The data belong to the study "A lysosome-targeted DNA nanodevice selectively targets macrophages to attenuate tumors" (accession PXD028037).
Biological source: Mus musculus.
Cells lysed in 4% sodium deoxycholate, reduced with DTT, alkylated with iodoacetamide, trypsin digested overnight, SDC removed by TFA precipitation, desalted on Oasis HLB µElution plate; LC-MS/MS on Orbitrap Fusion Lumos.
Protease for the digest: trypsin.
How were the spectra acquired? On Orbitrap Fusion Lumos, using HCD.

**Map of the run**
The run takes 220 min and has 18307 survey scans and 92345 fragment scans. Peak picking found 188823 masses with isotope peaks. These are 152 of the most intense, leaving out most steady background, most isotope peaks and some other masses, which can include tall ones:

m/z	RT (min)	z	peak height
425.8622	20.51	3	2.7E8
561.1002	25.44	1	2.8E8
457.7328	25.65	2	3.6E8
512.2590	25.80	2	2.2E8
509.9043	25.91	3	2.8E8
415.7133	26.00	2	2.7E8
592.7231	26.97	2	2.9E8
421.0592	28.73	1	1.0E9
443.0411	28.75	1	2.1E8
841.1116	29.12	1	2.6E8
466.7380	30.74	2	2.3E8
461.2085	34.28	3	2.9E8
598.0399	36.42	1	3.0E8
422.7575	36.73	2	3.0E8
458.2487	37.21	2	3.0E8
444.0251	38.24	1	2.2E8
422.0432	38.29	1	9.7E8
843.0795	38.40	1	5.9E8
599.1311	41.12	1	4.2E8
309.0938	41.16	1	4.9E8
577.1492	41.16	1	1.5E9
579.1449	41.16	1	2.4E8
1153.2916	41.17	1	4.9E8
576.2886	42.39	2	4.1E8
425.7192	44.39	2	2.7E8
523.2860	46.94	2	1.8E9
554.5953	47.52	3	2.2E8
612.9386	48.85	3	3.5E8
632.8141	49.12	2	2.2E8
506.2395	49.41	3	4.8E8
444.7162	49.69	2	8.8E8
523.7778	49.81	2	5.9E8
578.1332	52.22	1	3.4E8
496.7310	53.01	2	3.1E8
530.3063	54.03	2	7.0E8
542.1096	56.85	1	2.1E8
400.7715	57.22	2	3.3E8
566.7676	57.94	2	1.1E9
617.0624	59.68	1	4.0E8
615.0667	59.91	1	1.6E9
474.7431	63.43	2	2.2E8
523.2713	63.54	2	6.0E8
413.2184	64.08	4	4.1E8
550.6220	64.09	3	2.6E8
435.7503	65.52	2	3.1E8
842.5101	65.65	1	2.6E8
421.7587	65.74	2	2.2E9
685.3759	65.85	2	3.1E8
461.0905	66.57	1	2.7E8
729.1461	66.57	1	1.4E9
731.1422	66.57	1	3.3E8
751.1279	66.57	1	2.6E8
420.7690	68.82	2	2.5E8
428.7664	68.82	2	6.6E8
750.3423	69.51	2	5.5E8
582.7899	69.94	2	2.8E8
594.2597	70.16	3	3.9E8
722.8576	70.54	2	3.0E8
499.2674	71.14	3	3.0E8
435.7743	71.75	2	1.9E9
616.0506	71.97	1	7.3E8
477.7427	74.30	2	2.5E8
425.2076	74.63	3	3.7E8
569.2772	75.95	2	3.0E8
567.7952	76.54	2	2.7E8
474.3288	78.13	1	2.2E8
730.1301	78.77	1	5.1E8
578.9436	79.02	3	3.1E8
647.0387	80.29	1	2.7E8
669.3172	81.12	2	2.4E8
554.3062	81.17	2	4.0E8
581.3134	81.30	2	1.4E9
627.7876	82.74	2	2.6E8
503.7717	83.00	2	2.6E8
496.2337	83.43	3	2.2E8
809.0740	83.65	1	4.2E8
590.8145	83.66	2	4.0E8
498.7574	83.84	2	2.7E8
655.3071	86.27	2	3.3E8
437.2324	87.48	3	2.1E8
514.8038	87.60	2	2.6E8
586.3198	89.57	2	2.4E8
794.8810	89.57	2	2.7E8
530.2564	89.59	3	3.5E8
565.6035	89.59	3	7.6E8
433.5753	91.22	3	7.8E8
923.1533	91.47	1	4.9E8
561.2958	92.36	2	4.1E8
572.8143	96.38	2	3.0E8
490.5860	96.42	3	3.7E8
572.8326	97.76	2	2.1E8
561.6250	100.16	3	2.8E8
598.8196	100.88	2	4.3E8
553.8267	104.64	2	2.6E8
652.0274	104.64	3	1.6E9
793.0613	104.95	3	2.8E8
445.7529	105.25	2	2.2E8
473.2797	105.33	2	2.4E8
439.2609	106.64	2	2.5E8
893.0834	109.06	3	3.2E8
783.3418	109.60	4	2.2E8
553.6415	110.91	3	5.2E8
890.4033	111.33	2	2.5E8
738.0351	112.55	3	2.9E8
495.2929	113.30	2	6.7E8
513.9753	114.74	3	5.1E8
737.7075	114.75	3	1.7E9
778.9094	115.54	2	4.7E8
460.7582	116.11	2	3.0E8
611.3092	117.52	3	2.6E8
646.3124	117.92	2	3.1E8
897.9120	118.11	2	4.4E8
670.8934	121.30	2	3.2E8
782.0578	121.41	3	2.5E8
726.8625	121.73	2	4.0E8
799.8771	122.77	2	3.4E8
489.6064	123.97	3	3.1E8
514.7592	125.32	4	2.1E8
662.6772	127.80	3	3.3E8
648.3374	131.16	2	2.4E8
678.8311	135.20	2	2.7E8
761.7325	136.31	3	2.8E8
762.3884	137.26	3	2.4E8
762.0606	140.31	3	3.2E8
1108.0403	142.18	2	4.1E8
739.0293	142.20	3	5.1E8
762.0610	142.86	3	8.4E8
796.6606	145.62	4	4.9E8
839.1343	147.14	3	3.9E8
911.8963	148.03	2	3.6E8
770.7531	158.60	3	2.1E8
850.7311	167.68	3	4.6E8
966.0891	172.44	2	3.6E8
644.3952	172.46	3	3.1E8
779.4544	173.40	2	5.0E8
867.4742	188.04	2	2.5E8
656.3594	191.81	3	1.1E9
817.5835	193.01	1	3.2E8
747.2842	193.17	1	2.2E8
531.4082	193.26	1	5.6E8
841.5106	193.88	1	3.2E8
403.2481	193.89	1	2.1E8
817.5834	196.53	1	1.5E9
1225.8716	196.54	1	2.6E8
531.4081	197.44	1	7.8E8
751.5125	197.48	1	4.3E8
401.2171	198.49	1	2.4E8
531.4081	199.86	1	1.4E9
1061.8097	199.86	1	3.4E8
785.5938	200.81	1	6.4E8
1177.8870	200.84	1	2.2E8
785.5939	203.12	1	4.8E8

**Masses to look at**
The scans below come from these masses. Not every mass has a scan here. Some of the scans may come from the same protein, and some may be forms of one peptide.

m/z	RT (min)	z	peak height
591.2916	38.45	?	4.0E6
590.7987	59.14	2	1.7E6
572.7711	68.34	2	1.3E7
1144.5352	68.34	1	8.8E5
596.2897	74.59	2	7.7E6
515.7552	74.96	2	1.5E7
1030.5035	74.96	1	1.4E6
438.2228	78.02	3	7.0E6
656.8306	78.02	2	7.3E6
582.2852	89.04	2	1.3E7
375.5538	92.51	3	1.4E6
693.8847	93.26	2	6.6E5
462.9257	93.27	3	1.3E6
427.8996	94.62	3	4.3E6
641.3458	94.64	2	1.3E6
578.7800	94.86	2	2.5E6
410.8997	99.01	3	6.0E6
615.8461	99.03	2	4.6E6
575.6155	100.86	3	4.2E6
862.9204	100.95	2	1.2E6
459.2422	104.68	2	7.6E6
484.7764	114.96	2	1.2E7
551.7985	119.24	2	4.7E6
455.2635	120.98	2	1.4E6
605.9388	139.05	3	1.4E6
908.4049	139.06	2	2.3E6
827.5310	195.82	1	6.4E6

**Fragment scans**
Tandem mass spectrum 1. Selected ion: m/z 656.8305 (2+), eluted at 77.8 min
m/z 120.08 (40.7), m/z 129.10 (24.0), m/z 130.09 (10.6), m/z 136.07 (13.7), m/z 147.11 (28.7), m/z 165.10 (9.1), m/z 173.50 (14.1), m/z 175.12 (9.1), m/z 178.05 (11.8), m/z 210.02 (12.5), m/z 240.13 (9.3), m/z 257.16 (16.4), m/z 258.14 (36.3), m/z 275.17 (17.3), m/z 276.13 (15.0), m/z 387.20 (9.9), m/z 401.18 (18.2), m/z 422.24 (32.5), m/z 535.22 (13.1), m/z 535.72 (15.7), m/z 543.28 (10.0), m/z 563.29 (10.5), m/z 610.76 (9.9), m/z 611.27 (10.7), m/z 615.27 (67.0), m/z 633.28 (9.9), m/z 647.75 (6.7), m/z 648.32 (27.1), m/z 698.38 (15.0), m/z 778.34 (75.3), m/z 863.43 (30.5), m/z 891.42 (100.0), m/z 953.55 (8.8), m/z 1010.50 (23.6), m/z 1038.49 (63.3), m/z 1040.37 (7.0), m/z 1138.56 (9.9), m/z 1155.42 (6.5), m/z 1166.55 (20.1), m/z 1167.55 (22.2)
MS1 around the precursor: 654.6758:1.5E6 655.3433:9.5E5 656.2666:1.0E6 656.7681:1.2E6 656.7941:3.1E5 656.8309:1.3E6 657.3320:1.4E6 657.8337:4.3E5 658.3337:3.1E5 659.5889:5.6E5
Assigned peaks: b7+ = 891.42; b6+ = 778.34; b5+ = 615.27; b8+ = 1038.49; Imm-F = 120.08; y2-NH3+ = 258.14; y3+ = 422.24; a7+ = 863.43; y1+ = 147.11; precursor-NH3++ = 648.32; y1-H2O+ = 129.10; y8-NH3+ = 1010.50; b9+ M+1 = 1167.55; b9+ = 1166.55; b3+ = 401.18; y2+ = 275.17; y2-H2O+ = 257.16; FQ internal = 276.13; y5+ = 698.38; Imm-Y = 136.07; y1-NH3+ = 130.09
Interpretation: REDVDYIFQK
ID confidence: secure, 99%
Protein: Macrophage metalloelastase (Mmp12, P34960)

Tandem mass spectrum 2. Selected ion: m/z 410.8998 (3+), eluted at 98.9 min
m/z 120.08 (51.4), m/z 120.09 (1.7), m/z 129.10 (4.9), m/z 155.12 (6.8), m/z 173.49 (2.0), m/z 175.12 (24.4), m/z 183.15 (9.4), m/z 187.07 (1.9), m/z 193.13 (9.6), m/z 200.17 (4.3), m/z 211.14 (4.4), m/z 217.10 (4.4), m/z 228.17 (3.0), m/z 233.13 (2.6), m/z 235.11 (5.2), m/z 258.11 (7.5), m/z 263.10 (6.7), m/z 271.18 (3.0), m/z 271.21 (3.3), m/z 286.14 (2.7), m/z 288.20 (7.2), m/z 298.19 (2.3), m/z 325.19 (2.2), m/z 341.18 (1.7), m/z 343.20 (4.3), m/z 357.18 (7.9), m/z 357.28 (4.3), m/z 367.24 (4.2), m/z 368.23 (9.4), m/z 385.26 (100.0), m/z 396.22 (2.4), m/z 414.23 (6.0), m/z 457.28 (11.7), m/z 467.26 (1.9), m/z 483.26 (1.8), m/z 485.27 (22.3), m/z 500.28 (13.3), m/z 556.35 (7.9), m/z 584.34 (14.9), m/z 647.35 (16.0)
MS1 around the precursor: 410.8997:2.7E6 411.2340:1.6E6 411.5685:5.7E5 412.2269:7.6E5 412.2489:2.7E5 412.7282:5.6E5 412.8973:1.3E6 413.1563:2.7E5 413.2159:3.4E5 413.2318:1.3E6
Assigned peaks: y3+ = 385.26; Imm-F = 120.08; y1+ = 175.12; b5+ = 485.27; y5+ = 647.35; b6+ = 584.34; y4+ = 500.28; a5+ = 457.28; y3++ = 193.13; y3-NH3+ = 368.23; a6+ = 556.35; VDAA internal = 357.18; DAA internal = 258.11; y2+ = 288.20; FD internal = 263.10; b4+ = 414.23; FD-CO internal = 235.11; b2-NH3+ = 211.14; b3+ = 343.20; a2+ = 200.17; y3-H2O+ = 367.24; b2+ = 228.17; y2-NH3+ = 271.18; VDA internal = 286.14; b4-H2O+ = 396.22; b3-H2O+ = 325.19; DA internal = 187.07; b5-H2O+ = 467.26; y4-NH3+ = 483.26
Interpretation: KVDAAVFDPLR
ID confidence: secure, 99%
Protein: Macrophage metalloelastase (Mmp12, P34960)

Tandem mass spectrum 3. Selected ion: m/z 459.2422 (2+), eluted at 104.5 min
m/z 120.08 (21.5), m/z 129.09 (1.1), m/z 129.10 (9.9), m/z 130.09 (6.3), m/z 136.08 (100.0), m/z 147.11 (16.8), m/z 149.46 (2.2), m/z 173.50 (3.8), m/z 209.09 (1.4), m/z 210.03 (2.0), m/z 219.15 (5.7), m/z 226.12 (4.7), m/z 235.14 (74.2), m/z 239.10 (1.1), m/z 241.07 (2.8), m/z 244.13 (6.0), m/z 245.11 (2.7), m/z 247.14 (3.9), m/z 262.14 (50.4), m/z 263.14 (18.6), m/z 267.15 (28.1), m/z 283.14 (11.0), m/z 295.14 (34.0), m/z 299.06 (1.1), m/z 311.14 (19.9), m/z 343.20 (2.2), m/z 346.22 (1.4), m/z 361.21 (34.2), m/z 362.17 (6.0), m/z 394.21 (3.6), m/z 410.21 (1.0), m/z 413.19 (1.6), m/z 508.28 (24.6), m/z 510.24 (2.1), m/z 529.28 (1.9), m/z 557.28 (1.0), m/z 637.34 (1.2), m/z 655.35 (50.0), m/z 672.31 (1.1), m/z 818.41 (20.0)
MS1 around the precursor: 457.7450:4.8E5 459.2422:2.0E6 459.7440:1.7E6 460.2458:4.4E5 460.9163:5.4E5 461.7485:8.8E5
Assigned peaks: Imm-Y = 136.08; a2+ = 235.14; y2+ = 262.14; y5+ = 655.35; y3+ = 361.21; FF internal = 295.14; FF-CO internal = 267.15; y4+ = 508.28; Imm-F = 120.08; y6+ = 818.41; YF internal = 311.14; b2+ = 263.14; y1+ = 147.11; YF-CO internal = 283.14; y1-H2O+ = 129.10; y1-NH3+ = 130.09; FVD internal = 362.17; y2-H2O+ = 244.13; FV-CO internal = 219.15; FV internal = 247.14; FFV internal = 394.21; y2-NH3+ = 245.11; y3-H2O+ = 343.20; a4+ = 529.28; y5-H2O+ = 637.34; b4+ = 557.28; b3+ = 410.21
Interpretation: VYFFVDK
ID confidence: secure, 99%
Protein: Macrophage metalloelastase (Mmp12, P34960)

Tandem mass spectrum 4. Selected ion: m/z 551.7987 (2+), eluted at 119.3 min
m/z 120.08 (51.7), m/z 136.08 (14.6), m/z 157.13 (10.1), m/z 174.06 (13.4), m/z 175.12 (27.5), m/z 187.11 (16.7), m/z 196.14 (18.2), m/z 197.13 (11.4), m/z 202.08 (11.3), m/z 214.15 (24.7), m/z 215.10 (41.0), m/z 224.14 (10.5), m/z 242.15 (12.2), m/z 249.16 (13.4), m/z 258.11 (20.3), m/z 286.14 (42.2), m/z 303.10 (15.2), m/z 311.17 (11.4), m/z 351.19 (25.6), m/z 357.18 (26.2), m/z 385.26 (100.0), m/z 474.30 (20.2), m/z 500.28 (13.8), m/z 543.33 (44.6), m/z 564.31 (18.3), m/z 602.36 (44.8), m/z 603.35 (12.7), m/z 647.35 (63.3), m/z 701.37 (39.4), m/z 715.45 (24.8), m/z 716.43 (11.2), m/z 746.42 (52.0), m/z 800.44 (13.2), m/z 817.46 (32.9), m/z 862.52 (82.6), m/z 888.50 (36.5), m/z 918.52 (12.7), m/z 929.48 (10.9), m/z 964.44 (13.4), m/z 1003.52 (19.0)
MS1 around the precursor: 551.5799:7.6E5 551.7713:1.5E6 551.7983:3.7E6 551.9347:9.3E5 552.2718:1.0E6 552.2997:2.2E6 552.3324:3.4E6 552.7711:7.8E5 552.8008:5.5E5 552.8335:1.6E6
Relative to scan 2, the neutral mass is about 128.09 Da lighter. Recurring here: that scan's y1+, y3+, y4+ and y5+. Moved by the same mass: that scan's b3+ to 215.10 (b2+ here), b4+ to 286.14 (b3+ here), b5+ to 357.18 (b4+ here).
Assigned peaks: y3+ = 385.26; y5+ = 647.35; y6+ = 746.42; Imm-F = 120.08; b3+ = 286.14; b2+ = 215.10; y8+ = 888.50; y7+ = 817.46; y1+ = 175.12; b4+ = 357.18; DAA internal = 258.11; y9+ = 1003.52; a2+ = 187.11; y4+ = 500.28
Interpretation: VDAAVFDPLR
ID confidence: secure, 99%
Protein: Macrophage metalloelastase (Mmp12, P34960)
Probably co-isolated: QIFIQSVIR/2 at m/z 552.33, with b2+ = 242.15; y4+ = 474.30; y5+ = 602.36; y6+ = 715.45; y7+ = 862.52

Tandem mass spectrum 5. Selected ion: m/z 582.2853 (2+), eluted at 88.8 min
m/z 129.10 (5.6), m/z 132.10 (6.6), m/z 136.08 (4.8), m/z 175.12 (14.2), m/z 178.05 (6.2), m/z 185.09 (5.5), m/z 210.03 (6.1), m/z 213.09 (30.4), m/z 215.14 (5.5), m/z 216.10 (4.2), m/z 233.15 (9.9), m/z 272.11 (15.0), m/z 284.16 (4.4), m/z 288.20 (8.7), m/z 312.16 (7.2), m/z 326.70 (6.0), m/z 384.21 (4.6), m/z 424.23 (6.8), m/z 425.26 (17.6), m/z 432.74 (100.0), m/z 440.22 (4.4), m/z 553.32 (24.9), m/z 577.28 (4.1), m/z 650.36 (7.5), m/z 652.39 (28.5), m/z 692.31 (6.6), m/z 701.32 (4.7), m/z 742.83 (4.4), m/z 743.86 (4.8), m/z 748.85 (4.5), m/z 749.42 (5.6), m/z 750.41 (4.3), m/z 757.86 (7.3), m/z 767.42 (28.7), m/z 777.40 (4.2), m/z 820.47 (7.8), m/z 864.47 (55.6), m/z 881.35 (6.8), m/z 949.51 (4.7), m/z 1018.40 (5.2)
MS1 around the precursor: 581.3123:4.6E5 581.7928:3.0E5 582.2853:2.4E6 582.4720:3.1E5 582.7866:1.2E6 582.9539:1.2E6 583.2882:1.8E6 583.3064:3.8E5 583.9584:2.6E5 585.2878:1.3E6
Assigned peaks: y7++ = 432.74; y7+ = 864.47; PD internal = 213.09; y6+ = 767.42; y5+ = 652.39; y4+ = 553.32; y3+ = 425.26; a3+ = 272.11; y1+ = 175.12; y2+ = 288.20; VPD internal = 312.16; y7-NH3++ = 424.23; y5++ = 326.70; PD-CO internal = 185.09; y6++ = 384.21; PDVQ internal = 440.22; PDVQH internal = 577.28
Interpretation: C(pyrocam)GVPDVQHLR
ID confidence: favoured, 70%
Protein: Macrophage metalloelastase (Mmp12, P34960), if the peptide is right

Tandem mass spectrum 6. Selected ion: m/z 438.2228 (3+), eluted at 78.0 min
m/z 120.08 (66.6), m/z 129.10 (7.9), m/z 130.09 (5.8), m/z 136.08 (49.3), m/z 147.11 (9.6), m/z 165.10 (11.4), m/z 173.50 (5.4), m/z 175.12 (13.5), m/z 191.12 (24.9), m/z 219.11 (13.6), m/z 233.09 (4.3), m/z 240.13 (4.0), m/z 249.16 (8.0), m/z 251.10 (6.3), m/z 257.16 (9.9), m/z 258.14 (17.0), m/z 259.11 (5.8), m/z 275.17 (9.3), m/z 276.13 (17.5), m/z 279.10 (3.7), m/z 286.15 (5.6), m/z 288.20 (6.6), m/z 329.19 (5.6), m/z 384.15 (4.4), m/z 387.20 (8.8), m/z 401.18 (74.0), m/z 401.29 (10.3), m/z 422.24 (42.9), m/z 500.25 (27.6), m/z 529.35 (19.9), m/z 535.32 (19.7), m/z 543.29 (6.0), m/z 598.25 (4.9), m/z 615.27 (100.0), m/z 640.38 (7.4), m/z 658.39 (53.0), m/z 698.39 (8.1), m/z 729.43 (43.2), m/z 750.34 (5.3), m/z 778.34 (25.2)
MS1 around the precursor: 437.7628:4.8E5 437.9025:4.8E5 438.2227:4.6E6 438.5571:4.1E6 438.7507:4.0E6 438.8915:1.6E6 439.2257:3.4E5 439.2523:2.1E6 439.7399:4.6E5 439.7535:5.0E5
Same neutral mass as scan 1, at another charge and at about the same time. Recurring here: that scan's b3+, b5+, b6+, y1+, y2+, y3+ and y5+.
Assigned peaks: b5+ = 615.27; b3+ = 401.18; Imm-F = 120.08; Imm-Y = 136.08; y3+ = 422.24; b4+ = 500.25; b6+ = 778.34; y4+ = 535.32; FQ internal = 276.13; y2-NH3+ = 258.14; y2-H2O+ = 257.16; y1+ = 147.11; y2+ = 275.17; y5+ = 698.39; y1-H2O+ = 129.10; DY-CO internal = 251.10; y1-NH3+ = 130.09; b2+ = 286.15; a6+ = 750.34; b5-NH3+ = 598.25; b3-NH3+ = 384.15; DY internal = 279.10
Interpretation: REDVDYIFQK
ID confidence: secure, 99%
Protein: Macrophage metalloelastase (Mmp12, P34960)
Probably co-isolated: FAEQLIR/2 at m/z 438.75, with y1+ = 175.12; b2+ = 219.11; y2+ = 288.20; y3+ = 401.29; y4+ = 529.35; y5+ = 658.39; y6+ = 729.43

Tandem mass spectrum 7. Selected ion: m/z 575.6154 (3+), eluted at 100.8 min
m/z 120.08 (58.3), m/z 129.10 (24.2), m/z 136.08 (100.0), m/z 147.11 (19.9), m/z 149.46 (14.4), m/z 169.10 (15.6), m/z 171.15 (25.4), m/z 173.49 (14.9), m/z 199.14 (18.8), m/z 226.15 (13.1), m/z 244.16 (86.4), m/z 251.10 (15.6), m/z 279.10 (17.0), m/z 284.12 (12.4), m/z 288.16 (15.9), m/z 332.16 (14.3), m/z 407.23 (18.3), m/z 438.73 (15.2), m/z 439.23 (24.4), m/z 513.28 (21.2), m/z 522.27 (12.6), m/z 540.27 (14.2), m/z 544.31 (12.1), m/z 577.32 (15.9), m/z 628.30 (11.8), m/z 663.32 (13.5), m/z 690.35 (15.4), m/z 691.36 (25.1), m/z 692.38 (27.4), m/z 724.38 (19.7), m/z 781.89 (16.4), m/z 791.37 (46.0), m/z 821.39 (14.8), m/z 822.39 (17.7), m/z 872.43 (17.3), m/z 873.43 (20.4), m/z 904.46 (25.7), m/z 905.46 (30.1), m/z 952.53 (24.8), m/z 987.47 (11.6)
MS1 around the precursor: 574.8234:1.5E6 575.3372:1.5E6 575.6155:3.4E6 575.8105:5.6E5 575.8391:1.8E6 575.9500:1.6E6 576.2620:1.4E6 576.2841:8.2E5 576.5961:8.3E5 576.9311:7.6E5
Assigned peaks: Imm-Y = 136.08; y2+ = 244.16; b6+ = 791.37; b7+ = 904.46; y1-H2O+ = 129.10; VRQE internal = 513.28; y1+ = 147.11; y3+ = 407.23; b2+ = 279.10; y5++ = 288.16; a2+ = 251.10; y6+ = 690.35; y7+ = 821.39; PAY internal = 332.16; y2-H2O+ = 226.15; DPA internal = 284.12
Interpretation: YDVRQELMDPAYPK
ID confidence: secure, 99%
Protein: Macrophage metalloelastase (Mmp12, P34960)

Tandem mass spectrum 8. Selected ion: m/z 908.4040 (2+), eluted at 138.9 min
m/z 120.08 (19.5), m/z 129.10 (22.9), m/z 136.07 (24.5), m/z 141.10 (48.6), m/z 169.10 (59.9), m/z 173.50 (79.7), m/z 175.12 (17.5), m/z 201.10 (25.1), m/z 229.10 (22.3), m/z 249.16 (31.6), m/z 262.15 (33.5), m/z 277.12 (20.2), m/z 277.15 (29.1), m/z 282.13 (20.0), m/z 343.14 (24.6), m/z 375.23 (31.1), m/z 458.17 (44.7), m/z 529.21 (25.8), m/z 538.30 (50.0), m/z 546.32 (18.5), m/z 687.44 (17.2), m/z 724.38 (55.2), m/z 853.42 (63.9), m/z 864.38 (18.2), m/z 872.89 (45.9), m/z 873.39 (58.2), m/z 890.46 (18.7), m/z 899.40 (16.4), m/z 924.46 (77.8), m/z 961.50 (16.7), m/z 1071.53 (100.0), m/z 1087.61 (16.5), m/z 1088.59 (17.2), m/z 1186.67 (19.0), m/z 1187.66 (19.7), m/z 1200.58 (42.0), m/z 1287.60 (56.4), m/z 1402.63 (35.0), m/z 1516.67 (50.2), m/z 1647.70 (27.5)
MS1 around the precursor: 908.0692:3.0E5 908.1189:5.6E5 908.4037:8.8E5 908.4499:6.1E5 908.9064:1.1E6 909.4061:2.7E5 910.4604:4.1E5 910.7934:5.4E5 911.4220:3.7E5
Assigned peaks: y8+ = 1071.53; y7+ = 924.46; y6+ = 853.42; b2+ = 169.10; y14++ M+1 = 873.39; y10+ = 1287.60; y5+ = 724.38; y12+ = 1516.67; y4+ = 538.30; a2+ = 141.10; y14++ = 872.89; PMND internal = 458.17; y9+ = 1200.58; y11+ = 1402.63; y2+ = 262.15; YL-CO internal = 249.16; y3+ = 375.23; YL internal = 277.15; y13+ = 1647.70; b5+ = 529.21; PM-CO internal = 201.10; PMN internal = 343.14; Imm-Y = 136.07; PM internal = 229.10; EF internal = 277.12; b3-H2O+ = 282.13; Imm-F = 120.08; y14-NH3++ = 864.38; y1+ = 175.12; precursor-H2O++ = 899.40
Interpretation: APMNDSEFAEWYLSR
ID confidence: secure, 99%
Protein: Macrophage metalloelastase (Mmp12, P34960)

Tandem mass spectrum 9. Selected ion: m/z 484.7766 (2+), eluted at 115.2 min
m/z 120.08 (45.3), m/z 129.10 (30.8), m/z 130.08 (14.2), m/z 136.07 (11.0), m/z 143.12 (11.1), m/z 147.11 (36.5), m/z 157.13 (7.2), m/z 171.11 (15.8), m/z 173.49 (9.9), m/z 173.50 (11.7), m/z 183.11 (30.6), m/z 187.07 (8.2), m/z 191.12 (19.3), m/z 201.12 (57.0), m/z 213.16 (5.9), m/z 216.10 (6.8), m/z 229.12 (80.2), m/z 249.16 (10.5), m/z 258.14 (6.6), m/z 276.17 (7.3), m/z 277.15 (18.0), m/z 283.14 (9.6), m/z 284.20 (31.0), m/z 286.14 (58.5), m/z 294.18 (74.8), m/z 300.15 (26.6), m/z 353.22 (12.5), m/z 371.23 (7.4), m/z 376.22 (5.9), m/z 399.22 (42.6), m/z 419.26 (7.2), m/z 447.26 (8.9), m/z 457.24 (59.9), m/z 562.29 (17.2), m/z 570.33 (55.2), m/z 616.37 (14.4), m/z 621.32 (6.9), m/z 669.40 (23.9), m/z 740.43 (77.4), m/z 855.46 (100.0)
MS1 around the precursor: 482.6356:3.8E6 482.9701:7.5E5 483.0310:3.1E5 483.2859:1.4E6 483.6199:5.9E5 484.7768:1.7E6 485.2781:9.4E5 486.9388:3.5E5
Assigned peaks: y7+ = 855.46; b2+ = 229.12; y6+ = 740.43; y2+ = 294.18; y3+ = 457.24; DAV internal = 286.14; a2+ = 201.12; y4+ = 570.33; Imm-F = 120.08; b4+ = 399.22; y1+ = 147.11; AVL internal = 284.20; y1-H2O+ = 129.10; b3+ = 300.15; y5+ = 669.40; y2-NH3+ = 277.15; AV internal = 171.11; y1-NH3+ = 130.08; AV-CO internal = 143.12; Imm-Y = 136.07; AVLY internal = 447.26; DA internal = 187.07; a4+ = 371.23; y2-H2O+ = 276.17; VLY internal = 376.22; VL internal = 213.16
Interpretation: IDAVLYFK
ID confidence: secure, 99%
Protein: Macrophage metalloelastase (Mmp12, P34960)

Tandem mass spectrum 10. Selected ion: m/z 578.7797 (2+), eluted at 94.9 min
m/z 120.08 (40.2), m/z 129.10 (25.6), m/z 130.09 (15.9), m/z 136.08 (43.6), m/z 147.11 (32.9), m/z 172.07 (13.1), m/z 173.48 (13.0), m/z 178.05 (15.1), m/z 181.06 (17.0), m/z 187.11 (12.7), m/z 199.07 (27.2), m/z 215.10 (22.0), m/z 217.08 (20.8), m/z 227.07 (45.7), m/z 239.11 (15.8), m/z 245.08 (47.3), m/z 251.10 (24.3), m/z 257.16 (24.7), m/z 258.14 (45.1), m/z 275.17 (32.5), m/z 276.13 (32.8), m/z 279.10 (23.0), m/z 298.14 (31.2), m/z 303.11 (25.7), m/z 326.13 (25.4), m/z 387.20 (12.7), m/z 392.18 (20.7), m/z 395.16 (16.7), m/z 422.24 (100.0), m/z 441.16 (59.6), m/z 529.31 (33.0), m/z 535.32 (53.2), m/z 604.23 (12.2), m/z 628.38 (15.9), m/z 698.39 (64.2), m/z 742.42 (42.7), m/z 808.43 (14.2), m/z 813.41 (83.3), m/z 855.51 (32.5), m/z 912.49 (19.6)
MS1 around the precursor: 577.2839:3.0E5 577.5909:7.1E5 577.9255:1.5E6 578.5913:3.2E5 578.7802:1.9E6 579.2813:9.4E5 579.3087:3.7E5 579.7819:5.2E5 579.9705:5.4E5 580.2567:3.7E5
Relative to scan 1, this peptide measures about 156.10 Da lighter. Shared peaks include scan 1's y1+, y2+, y3+ and y5+. Moved by the same mass: that scan's b3+ to 245.08 (b2+ here).
Assigned peaks: y3+ = 422.24; y6+ = 813.41; y5+ = 698.39; b4-H2O+ = 441.16; y4+ = 535.32; b2+ = 245.08; b2-H2O+ = 227.07; y2-NH3+ = 258.14; Imm-Y = 136.08; Imm-F = 120.08; y1+ = 147.11; FQ internal = 276.13; y2+ = 275.17; y1-H2O+ = 129.10; b3-H2O+ = 326.13; y2-H2O+ = 257.16; DY-CO internal = 251.10; DY internal = 279.10; DV internal = 215.10; a2+ = 217.08; DYI internal = 392.18; y7+ = 912.49; y1-NH3+ = 130.09; DV-CO internal = 187.11; b5-H2O+ = 604.23
Interpretation: EDVDYIFQK
ID confidence: secure, 99%
Protein: Macrophage metalloelastase (Mmp12, P34960)

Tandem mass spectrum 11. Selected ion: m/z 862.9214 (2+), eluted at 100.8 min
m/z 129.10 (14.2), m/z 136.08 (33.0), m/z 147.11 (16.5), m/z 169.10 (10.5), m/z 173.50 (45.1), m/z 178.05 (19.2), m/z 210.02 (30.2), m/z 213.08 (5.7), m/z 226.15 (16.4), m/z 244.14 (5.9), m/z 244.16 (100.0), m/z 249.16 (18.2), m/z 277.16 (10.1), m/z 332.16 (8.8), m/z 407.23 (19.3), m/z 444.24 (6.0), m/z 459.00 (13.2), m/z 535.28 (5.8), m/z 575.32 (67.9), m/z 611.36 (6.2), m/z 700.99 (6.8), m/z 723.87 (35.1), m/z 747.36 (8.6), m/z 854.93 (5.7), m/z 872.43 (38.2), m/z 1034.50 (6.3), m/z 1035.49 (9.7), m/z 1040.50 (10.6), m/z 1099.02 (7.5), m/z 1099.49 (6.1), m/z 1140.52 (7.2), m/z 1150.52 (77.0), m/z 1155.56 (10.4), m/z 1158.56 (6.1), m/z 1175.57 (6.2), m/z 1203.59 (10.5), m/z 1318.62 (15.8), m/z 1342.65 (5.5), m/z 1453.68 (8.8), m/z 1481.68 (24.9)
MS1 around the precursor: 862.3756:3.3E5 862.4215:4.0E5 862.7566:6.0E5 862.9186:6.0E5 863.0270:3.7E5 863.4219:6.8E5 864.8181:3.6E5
The same neutral mass as scan 7, in a different charge state and at about the same time. Recurring here: scan 7's y1+, y2+ and y3+.
Assigned peaks: y2+ = 244.16; b9+ = 1150.52; y5+ = 575.32; y12++ = 723.87; Imm-Y = 136.08; b12+ = 1481.68; y3+ = 407.23; y1+ = 147.11; y2-H2O+ = 226.15; b11+ = 1318.62; y1-H2O+ = 129.10; PA internal = 169.10; b8+ = 1035.49; a12+ = 1453.68; PAY internal = 332.16; DP internal = 213.08
Interpretation: YDVRQELMDPAYPK
ID confidence: probable, 90%
Protein: Macrophage metalloelastase (Mmp12, P34960)

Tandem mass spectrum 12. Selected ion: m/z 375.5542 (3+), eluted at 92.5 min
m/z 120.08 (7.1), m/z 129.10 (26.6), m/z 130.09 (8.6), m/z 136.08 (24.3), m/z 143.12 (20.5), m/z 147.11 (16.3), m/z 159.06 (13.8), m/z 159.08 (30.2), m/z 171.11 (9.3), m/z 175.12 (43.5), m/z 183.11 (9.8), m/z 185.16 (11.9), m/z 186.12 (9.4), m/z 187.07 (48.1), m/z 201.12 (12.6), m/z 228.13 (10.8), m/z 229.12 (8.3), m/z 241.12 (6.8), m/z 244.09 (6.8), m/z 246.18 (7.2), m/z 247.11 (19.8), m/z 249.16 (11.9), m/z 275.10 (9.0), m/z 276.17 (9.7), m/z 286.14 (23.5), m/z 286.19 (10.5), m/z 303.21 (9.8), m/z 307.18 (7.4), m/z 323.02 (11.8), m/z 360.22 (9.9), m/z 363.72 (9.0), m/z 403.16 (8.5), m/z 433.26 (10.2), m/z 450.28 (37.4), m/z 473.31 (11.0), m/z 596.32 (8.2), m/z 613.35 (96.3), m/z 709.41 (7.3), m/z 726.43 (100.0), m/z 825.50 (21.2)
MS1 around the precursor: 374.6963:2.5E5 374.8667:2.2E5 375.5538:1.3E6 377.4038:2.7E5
Against scan 9, this peptide measures about 156.10 Da heavier. Recurring here: scan 9's b2+. Shifted by that mass: scan 9's y1+ to 303.21 (y2+ here), y2+ to 450.28 (y3+ here), y3+ to 613.35 (y4+ here), y4+ to 726.43 (y5+ here), y5+ to 825.50 (y6+ here).
Assigned peaks: y5+ = 726.43; y4+ = 613.35; DA internal = 187.07; y1+ = 175.12; y3+ = 450.28; DA-CO internal = 159.08; Imm-Y = 136.08; DAV internal = 286.14; y6+ = 825.50; AV-CO internal = 143.12; a2+ = 201.12; y2-NH3+ = 286.19; y3-NH3+ = 433.26; y2+ = 303.21; FK internal = 276.17; AV internal = 171.11; y5++ = 363.72; b2+ = 229.12; y4-NH3+ = 596.32; y4++ = 307.18; y5-NH3+ = 709.41; Imm-F = 120.08
Interpretation: IDAVLYFKR
ID confidence: secure, 99%
Protein: Macrophage metalloelastase (Mmp12, P34960)

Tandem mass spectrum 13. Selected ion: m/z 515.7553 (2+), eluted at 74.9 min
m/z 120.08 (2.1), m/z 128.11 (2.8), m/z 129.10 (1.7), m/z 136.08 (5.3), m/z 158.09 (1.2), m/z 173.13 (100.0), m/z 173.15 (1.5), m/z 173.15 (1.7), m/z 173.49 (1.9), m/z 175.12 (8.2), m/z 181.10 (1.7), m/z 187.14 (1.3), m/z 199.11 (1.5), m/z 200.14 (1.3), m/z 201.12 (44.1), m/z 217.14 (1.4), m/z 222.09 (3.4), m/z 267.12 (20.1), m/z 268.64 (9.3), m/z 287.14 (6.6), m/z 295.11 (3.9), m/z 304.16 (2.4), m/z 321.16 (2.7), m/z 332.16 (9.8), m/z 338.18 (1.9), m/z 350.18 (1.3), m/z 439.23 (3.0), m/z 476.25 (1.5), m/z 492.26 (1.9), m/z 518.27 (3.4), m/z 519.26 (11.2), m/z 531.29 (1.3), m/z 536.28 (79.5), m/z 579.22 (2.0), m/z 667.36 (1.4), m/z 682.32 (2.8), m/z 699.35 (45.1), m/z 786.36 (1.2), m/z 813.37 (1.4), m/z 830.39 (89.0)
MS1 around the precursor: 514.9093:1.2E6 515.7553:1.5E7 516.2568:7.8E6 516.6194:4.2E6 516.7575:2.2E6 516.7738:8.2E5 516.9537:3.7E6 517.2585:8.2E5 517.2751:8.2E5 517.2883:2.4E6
Assigned peaks: a2+ = 173.13; y6+ = 830.39; y4+ = 536.28; y5+ = 699.35; b2+ = 201.12; MY-CO internal = 267.12; y4-NH3+ = 519.26; b3+ = 332.16; y4++ = 268.64; y1+ = 175.12; Imm-Y = 136.08; MY internal = 295.11; y4-H2O+ = 518.27; y3+ = 439.23; y5-NH3+ = 682.32; y2-NH3+ = 321.16; y2+ = 338.18; PT-H2O internal = 181.10; PT internal = 199.11; y6-NH3+ = 813.37; y5++ = 350.18; y1-NH3+ = 158.09
Interpretation: SIMYPTYR
ID confidence: secure, 99%
Protein: Macrophage metalloelastase (Mmp12, P34960)

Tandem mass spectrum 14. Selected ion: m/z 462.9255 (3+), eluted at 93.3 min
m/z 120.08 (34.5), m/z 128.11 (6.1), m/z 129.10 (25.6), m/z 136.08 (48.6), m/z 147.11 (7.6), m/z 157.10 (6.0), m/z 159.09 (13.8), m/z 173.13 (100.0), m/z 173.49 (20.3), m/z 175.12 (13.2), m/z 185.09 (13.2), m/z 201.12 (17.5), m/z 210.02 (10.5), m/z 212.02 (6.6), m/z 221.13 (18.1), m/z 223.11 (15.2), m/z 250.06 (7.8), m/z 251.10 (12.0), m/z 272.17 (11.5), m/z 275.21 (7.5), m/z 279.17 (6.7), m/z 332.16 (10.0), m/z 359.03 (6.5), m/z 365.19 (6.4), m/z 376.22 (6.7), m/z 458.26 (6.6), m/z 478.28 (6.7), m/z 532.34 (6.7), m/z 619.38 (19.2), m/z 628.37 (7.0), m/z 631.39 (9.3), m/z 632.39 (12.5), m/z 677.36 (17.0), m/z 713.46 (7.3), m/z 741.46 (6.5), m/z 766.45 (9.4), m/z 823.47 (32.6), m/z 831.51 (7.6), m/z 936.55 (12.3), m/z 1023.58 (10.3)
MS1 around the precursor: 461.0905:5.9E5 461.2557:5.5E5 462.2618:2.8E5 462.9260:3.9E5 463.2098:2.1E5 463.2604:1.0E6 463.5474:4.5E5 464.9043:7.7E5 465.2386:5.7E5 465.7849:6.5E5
Assigned peaks: a2+ = 173.13; Imm-Y = 136.08; Imm-F = 120.08; y8+ = 823.47; y1-H2O+ = 129.10; y6+ = 619.38; b2+ = 201.12; YS-CO internal = 223.11; y9+ = 936.55; YS internal = 251.10; y10+ = 1023.58; y7+ = 766.45; y1+ = 147.11; y2+ = 275.21; y5+ = 532.34
Interpretation: SIYSLGFSASVKK
ID confidence: secure, 99%
Protein: Macrophage metalloelastase (Mmp12, P34960)

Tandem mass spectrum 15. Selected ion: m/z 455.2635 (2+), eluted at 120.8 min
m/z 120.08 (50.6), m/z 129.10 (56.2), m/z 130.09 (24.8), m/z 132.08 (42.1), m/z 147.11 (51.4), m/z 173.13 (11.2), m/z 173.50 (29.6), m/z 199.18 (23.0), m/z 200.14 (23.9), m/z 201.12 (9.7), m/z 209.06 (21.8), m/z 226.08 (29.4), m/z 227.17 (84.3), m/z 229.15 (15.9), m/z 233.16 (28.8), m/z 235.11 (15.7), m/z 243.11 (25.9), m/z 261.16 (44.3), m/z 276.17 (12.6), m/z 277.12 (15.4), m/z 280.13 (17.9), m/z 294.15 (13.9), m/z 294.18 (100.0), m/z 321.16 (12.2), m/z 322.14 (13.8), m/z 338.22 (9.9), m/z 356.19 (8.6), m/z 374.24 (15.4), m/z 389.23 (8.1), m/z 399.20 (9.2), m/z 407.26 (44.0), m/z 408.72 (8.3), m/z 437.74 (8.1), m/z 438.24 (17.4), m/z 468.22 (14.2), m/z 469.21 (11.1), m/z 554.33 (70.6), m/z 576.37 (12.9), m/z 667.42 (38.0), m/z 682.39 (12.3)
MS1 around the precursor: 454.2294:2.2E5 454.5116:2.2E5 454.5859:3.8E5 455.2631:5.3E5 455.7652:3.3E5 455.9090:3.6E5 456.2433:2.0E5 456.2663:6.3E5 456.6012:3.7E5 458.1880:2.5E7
Assigned peaks: y2+ = 294.18; y4+ = 554.33; y1-H2O+ = 129.10; y1+ = 147.11; Imm-F = 120.08; LF internal = 261.16; y3+ = 407.26; y5+ = 667.42; b2-NH3+ = 226.08; LF-CO internal = 233.16; b2+ = 243.11; y1-NH3+ = 130.09; LFL internal = 374.24; y2-H2O+ = 276.17; b3+ = 356.19
Interpretation: NQLFLFK
ID confidence: secure, 99%
Protein: Macrophage metalloelastase (Mmp12, P34960)

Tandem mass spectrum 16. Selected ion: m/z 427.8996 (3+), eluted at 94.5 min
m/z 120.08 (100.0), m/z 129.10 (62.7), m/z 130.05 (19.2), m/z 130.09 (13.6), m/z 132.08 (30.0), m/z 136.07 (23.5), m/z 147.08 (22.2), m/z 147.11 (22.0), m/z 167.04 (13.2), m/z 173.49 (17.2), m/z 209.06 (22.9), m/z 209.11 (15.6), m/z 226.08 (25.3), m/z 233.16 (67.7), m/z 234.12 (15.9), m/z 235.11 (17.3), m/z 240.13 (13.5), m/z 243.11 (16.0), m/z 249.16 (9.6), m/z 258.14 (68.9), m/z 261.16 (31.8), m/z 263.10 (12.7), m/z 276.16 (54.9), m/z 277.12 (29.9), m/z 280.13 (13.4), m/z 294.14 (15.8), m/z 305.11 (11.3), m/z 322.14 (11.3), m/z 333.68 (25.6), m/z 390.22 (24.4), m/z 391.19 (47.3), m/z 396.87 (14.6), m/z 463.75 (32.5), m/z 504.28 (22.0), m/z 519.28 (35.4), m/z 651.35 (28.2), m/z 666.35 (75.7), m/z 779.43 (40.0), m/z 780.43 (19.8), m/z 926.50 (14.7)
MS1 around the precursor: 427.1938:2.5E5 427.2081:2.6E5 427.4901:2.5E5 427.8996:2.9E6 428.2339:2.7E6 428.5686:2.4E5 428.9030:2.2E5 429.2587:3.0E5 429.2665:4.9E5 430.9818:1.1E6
Compared with scan 15, this peptide measures about 372.16 Da heavier. Shared peaks include scan 15's b2+ and y1+. Moved by the same mass: scan 15's y2+ to 666.35 (y5+ here), y3+ to 779.43 (y6+ here), y4+ to 926.50 (y7+ here).
Assigned peaks: Imm-F = 120.08; y5+ = 666.35; y2-H2O+ = 258.14; LF-CO internal = 233.16; y1-H2O+ = 129.10; y2+ = 276.16; y6+ = 779.43; y4+ = 519.28; y7++ = 463.75; LF internal = 261.16; y5++ = 333.68; b2-NH3+ = 226.08; y6++ = 390.22; y1+ = 147.11; LFKD internal = 504.28; b2+ = 243.11; y7+ = 926.50; y1-NH3+ = 130.09
Interpretation: NQLFLFKDEK
ID confidence: secure, 99%
Protein: Macrophage metalloelastase (Mmp12, P34960)

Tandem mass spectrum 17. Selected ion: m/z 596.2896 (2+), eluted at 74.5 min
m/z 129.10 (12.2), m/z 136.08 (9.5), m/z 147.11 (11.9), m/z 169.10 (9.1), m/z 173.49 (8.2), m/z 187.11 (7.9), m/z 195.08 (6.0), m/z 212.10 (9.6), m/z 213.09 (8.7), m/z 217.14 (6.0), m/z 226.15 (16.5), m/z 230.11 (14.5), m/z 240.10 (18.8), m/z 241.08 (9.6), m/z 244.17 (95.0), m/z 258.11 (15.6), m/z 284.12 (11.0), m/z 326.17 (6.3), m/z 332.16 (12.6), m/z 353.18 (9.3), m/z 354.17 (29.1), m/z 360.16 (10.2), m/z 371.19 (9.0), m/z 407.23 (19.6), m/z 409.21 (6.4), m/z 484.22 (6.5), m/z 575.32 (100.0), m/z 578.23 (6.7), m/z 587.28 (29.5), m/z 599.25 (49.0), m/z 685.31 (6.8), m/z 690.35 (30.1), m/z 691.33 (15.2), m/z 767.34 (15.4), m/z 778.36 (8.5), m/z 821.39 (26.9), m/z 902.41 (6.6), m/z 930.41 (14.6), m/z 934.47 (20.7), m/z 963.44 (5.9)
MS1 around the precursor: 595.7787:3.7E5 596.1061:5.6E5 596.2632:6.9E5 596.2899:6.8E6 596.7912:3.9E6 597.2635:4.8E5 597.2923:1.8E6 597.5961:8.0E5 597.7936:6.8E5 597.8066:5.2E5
Against scan 7, this peptide measures about 533.26 Da lighter. Recurring here: scan 7's y1+, y2+, y3+, y6+ and y7+. Shifted by that mass: that scan's b6+ to 258.11 (b2+ here), b7+ to 371.19 (b3+ here).
Assigned peaks: y5+ = 575.32; y2+ = 244.17; b5-H2O+ = 599.25; y6+ = 690.35; precursor-H2O++ = 587.28; b3-NH3+ = 354.17; y7+ = 821.39; y8+ = 934.47; y3+ = 407.23; b2-H2O+ = 240.10; y2-H2O+ = 226.15; b2+ = 258.11; b7-H2O+ = 767.34; b8-H2O+ = 930.41; a2+ = 230.11; PAY internal = 332.16; y1-H2O+ = 129.10; y1+ = 147.11; DPA internal = 284.12; LMD internal = 360.16; b2-NH3+ = 241.08; Imm-Y = 136.08; b3-H2O+ = 353.18; PA internal = 169.10; b3+ = 371.19; DP internal = 213.09; b4-H2O+ = 484.22
Interpretation: QELMDPAYPK
ID confidence: secure, 99%
Protein: Macrophage metalloelastase (Mmp12, P34960)

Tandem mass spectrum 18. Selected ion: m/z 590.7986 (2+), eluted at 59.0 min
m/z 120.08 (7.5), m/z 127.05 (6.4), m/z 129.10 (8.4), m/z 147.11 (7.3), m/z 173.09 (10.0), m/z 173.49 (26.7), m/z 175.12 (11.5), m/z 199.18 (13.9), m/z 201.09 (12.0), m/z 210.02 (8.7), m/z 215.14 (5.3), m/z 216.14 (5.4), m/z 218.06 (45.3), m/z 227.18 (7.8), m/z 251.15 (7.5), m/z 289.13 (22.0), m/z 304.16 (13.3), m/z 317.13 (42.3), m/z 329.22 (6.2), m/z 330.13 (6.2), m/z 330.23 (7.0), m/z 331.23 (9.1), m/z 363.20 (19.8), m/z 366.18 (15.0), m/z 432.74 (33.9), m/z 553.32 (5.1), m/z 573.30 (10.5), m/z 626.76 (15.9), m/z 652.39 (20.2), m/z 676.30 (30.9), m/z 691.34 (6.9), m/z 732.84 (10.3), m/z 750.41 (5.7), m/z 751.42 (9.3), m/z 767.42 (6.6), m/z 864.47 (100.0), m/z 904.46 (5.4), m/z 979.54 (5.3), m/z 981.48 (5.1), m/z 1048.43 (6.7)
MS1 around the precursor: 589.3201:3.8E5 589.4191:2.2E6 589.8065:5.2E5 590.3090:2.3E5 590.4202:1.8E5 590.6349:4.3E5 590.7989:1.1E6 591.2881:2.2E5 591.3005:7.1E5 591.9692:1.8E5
Assigned peaks: y7+ = 864.47; b2+ = 218.06; b3+ = 317.13; y7++ = 432.74; a3+ = 289.13; y5+ = 652.39; y1+ = 175.12; HL internal = 251.15; y6+ = 767.42; y4+ = 553.32
Interpretation: C(cam)GVPDVQHLR
ID confidence: secure, 99%
Protein: Macrophage metalloelastase (Mmp12, P34960)

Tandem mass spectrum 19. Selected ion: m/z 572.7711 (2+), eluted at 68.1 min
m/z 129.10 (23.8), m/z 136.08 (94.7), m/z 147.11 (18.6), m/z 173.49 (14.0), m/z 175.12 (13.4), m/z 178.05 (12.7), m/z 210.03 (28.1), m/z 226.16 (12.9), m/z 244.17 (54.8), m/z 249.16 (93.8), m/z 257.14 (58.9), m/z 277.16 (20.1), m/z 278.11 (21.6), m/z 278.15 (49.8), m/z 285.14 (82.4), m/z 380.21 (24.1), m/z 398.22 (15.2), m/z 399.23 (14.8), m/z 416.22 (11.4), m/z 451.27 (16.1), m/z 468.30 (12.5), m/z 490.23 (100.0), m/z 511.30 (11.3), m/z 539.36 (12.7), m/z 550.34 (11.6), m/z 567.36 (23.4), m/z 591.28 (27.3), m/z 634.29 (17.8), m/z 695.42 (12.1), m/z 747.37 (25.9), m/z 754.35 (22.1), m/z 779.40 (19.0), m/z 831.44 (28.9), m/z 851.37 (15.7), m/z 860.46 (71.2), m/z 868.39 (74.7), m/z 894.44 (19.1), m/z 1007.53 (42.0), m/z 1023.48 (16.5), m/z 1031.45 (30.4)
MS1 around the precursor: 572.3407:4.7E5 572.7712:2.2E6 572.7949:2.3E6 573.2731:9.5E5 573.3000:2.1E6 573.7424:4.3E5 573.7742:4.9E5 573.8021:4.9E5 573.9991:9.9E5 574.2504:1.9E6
Assigned peaks: y4+ = 490.23; Imm-Y = 136.08; a2+ = 249.16; y7+ = 868.39; y2+ = 278.15; y8+ = 1031.45; y5+ = 591.28; y1-H2O+ = 129.10; y6+ = 754.35; YN internal = 278.11; b2+ = 277.16; y1+ = 147.11
Interpretation: IYNYTPDMK
ID confidence: secure, 99%
Protein: Macrophage metalloelastase (Mmp12, P34960)
Probably co-isolated: HFLIEC(cam)TPK/2 at m/z 572.79, with y2+ = 244.17; b2+ = 285.14; b3+ = 398.22; b4+ = 511.30; y5+ = 634.29; y6+ = 747.37; y7+ = 860.46; y8+ = 1007.53

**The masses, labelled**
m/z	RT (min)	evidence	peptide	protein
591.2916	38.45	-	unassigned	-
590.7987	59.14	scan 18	C(cam)GVPDVQHLR	Mmp12
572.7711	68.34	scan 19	IYNYTPDMK	Mmp12
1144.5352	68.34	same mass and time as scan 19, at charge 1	IYNYTPDMK	Mmp12
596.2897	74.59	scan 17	QELMDPAYPK	Mmp12
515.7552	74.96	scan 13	SIMYPTYR	Mmp12
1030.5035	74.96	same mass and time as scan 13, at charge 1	SIMYPTYR	Mmp12
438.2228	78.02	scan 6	REDVDYIFQK	Mmp12
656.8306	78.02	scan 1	REDVDYIFQK	Mmp12
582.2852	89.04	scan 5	C(pyrocam)GVPDVQHLR (uncertain)	Mmp12, if the peptide is right
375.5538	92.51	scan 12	IDAVLYFKR	Mmp12
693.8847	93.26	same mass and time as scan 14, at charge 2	SIYSLGFSASVKK	Mmp12
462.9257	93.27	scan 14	SIYSLGFSASVKK	Mmp12
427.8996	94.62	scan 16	NQLFLFKDEK	Mmp12
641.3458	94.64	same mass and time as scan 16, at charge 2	NQLFLFKDEK	Mmp12
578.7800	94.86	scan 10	EDVDYIFQK	Mmp12
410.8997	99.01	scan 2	KVDAAVFDPLR	Mmp12
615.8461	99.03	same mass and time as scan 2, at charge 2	KVDAAVFDPLR	Mmp12
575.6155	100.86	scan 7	YDVRQELMDPAYPK	Mmp12
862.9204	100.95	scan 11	YDVRQELMDPAYPK	Mmp12
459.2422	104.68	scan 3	VYFFVDK	Mmp12
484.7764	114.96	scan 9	IDAVLYFK	Mmp12
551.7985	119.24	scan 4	VDAAVFDPLR	Mmp12
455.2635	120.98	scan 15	NQLFLFK	Mmp12
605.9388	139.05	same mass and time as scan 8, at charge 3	APMNDSEFAEWYLSR	Mmp12
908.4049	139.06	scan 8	APMNDSEFAEWYLSR	Mmp12
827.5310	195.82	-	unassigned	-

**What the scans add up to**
- Scans 1, 2, 3, 4, 6, 7, 8, 9, 10, 11, 12, 13, 14, 15, 16, 17, 18 and 19: 16 peptides of Macrophage metalloelastase (Mmp12, P34960). These scans cover residues 29-43, 96-105, 122-140, 238-245, 346-355, 371-393, 396-402, 407-420 and 433-441 of its 473 residues. Scan 5 may belong here too.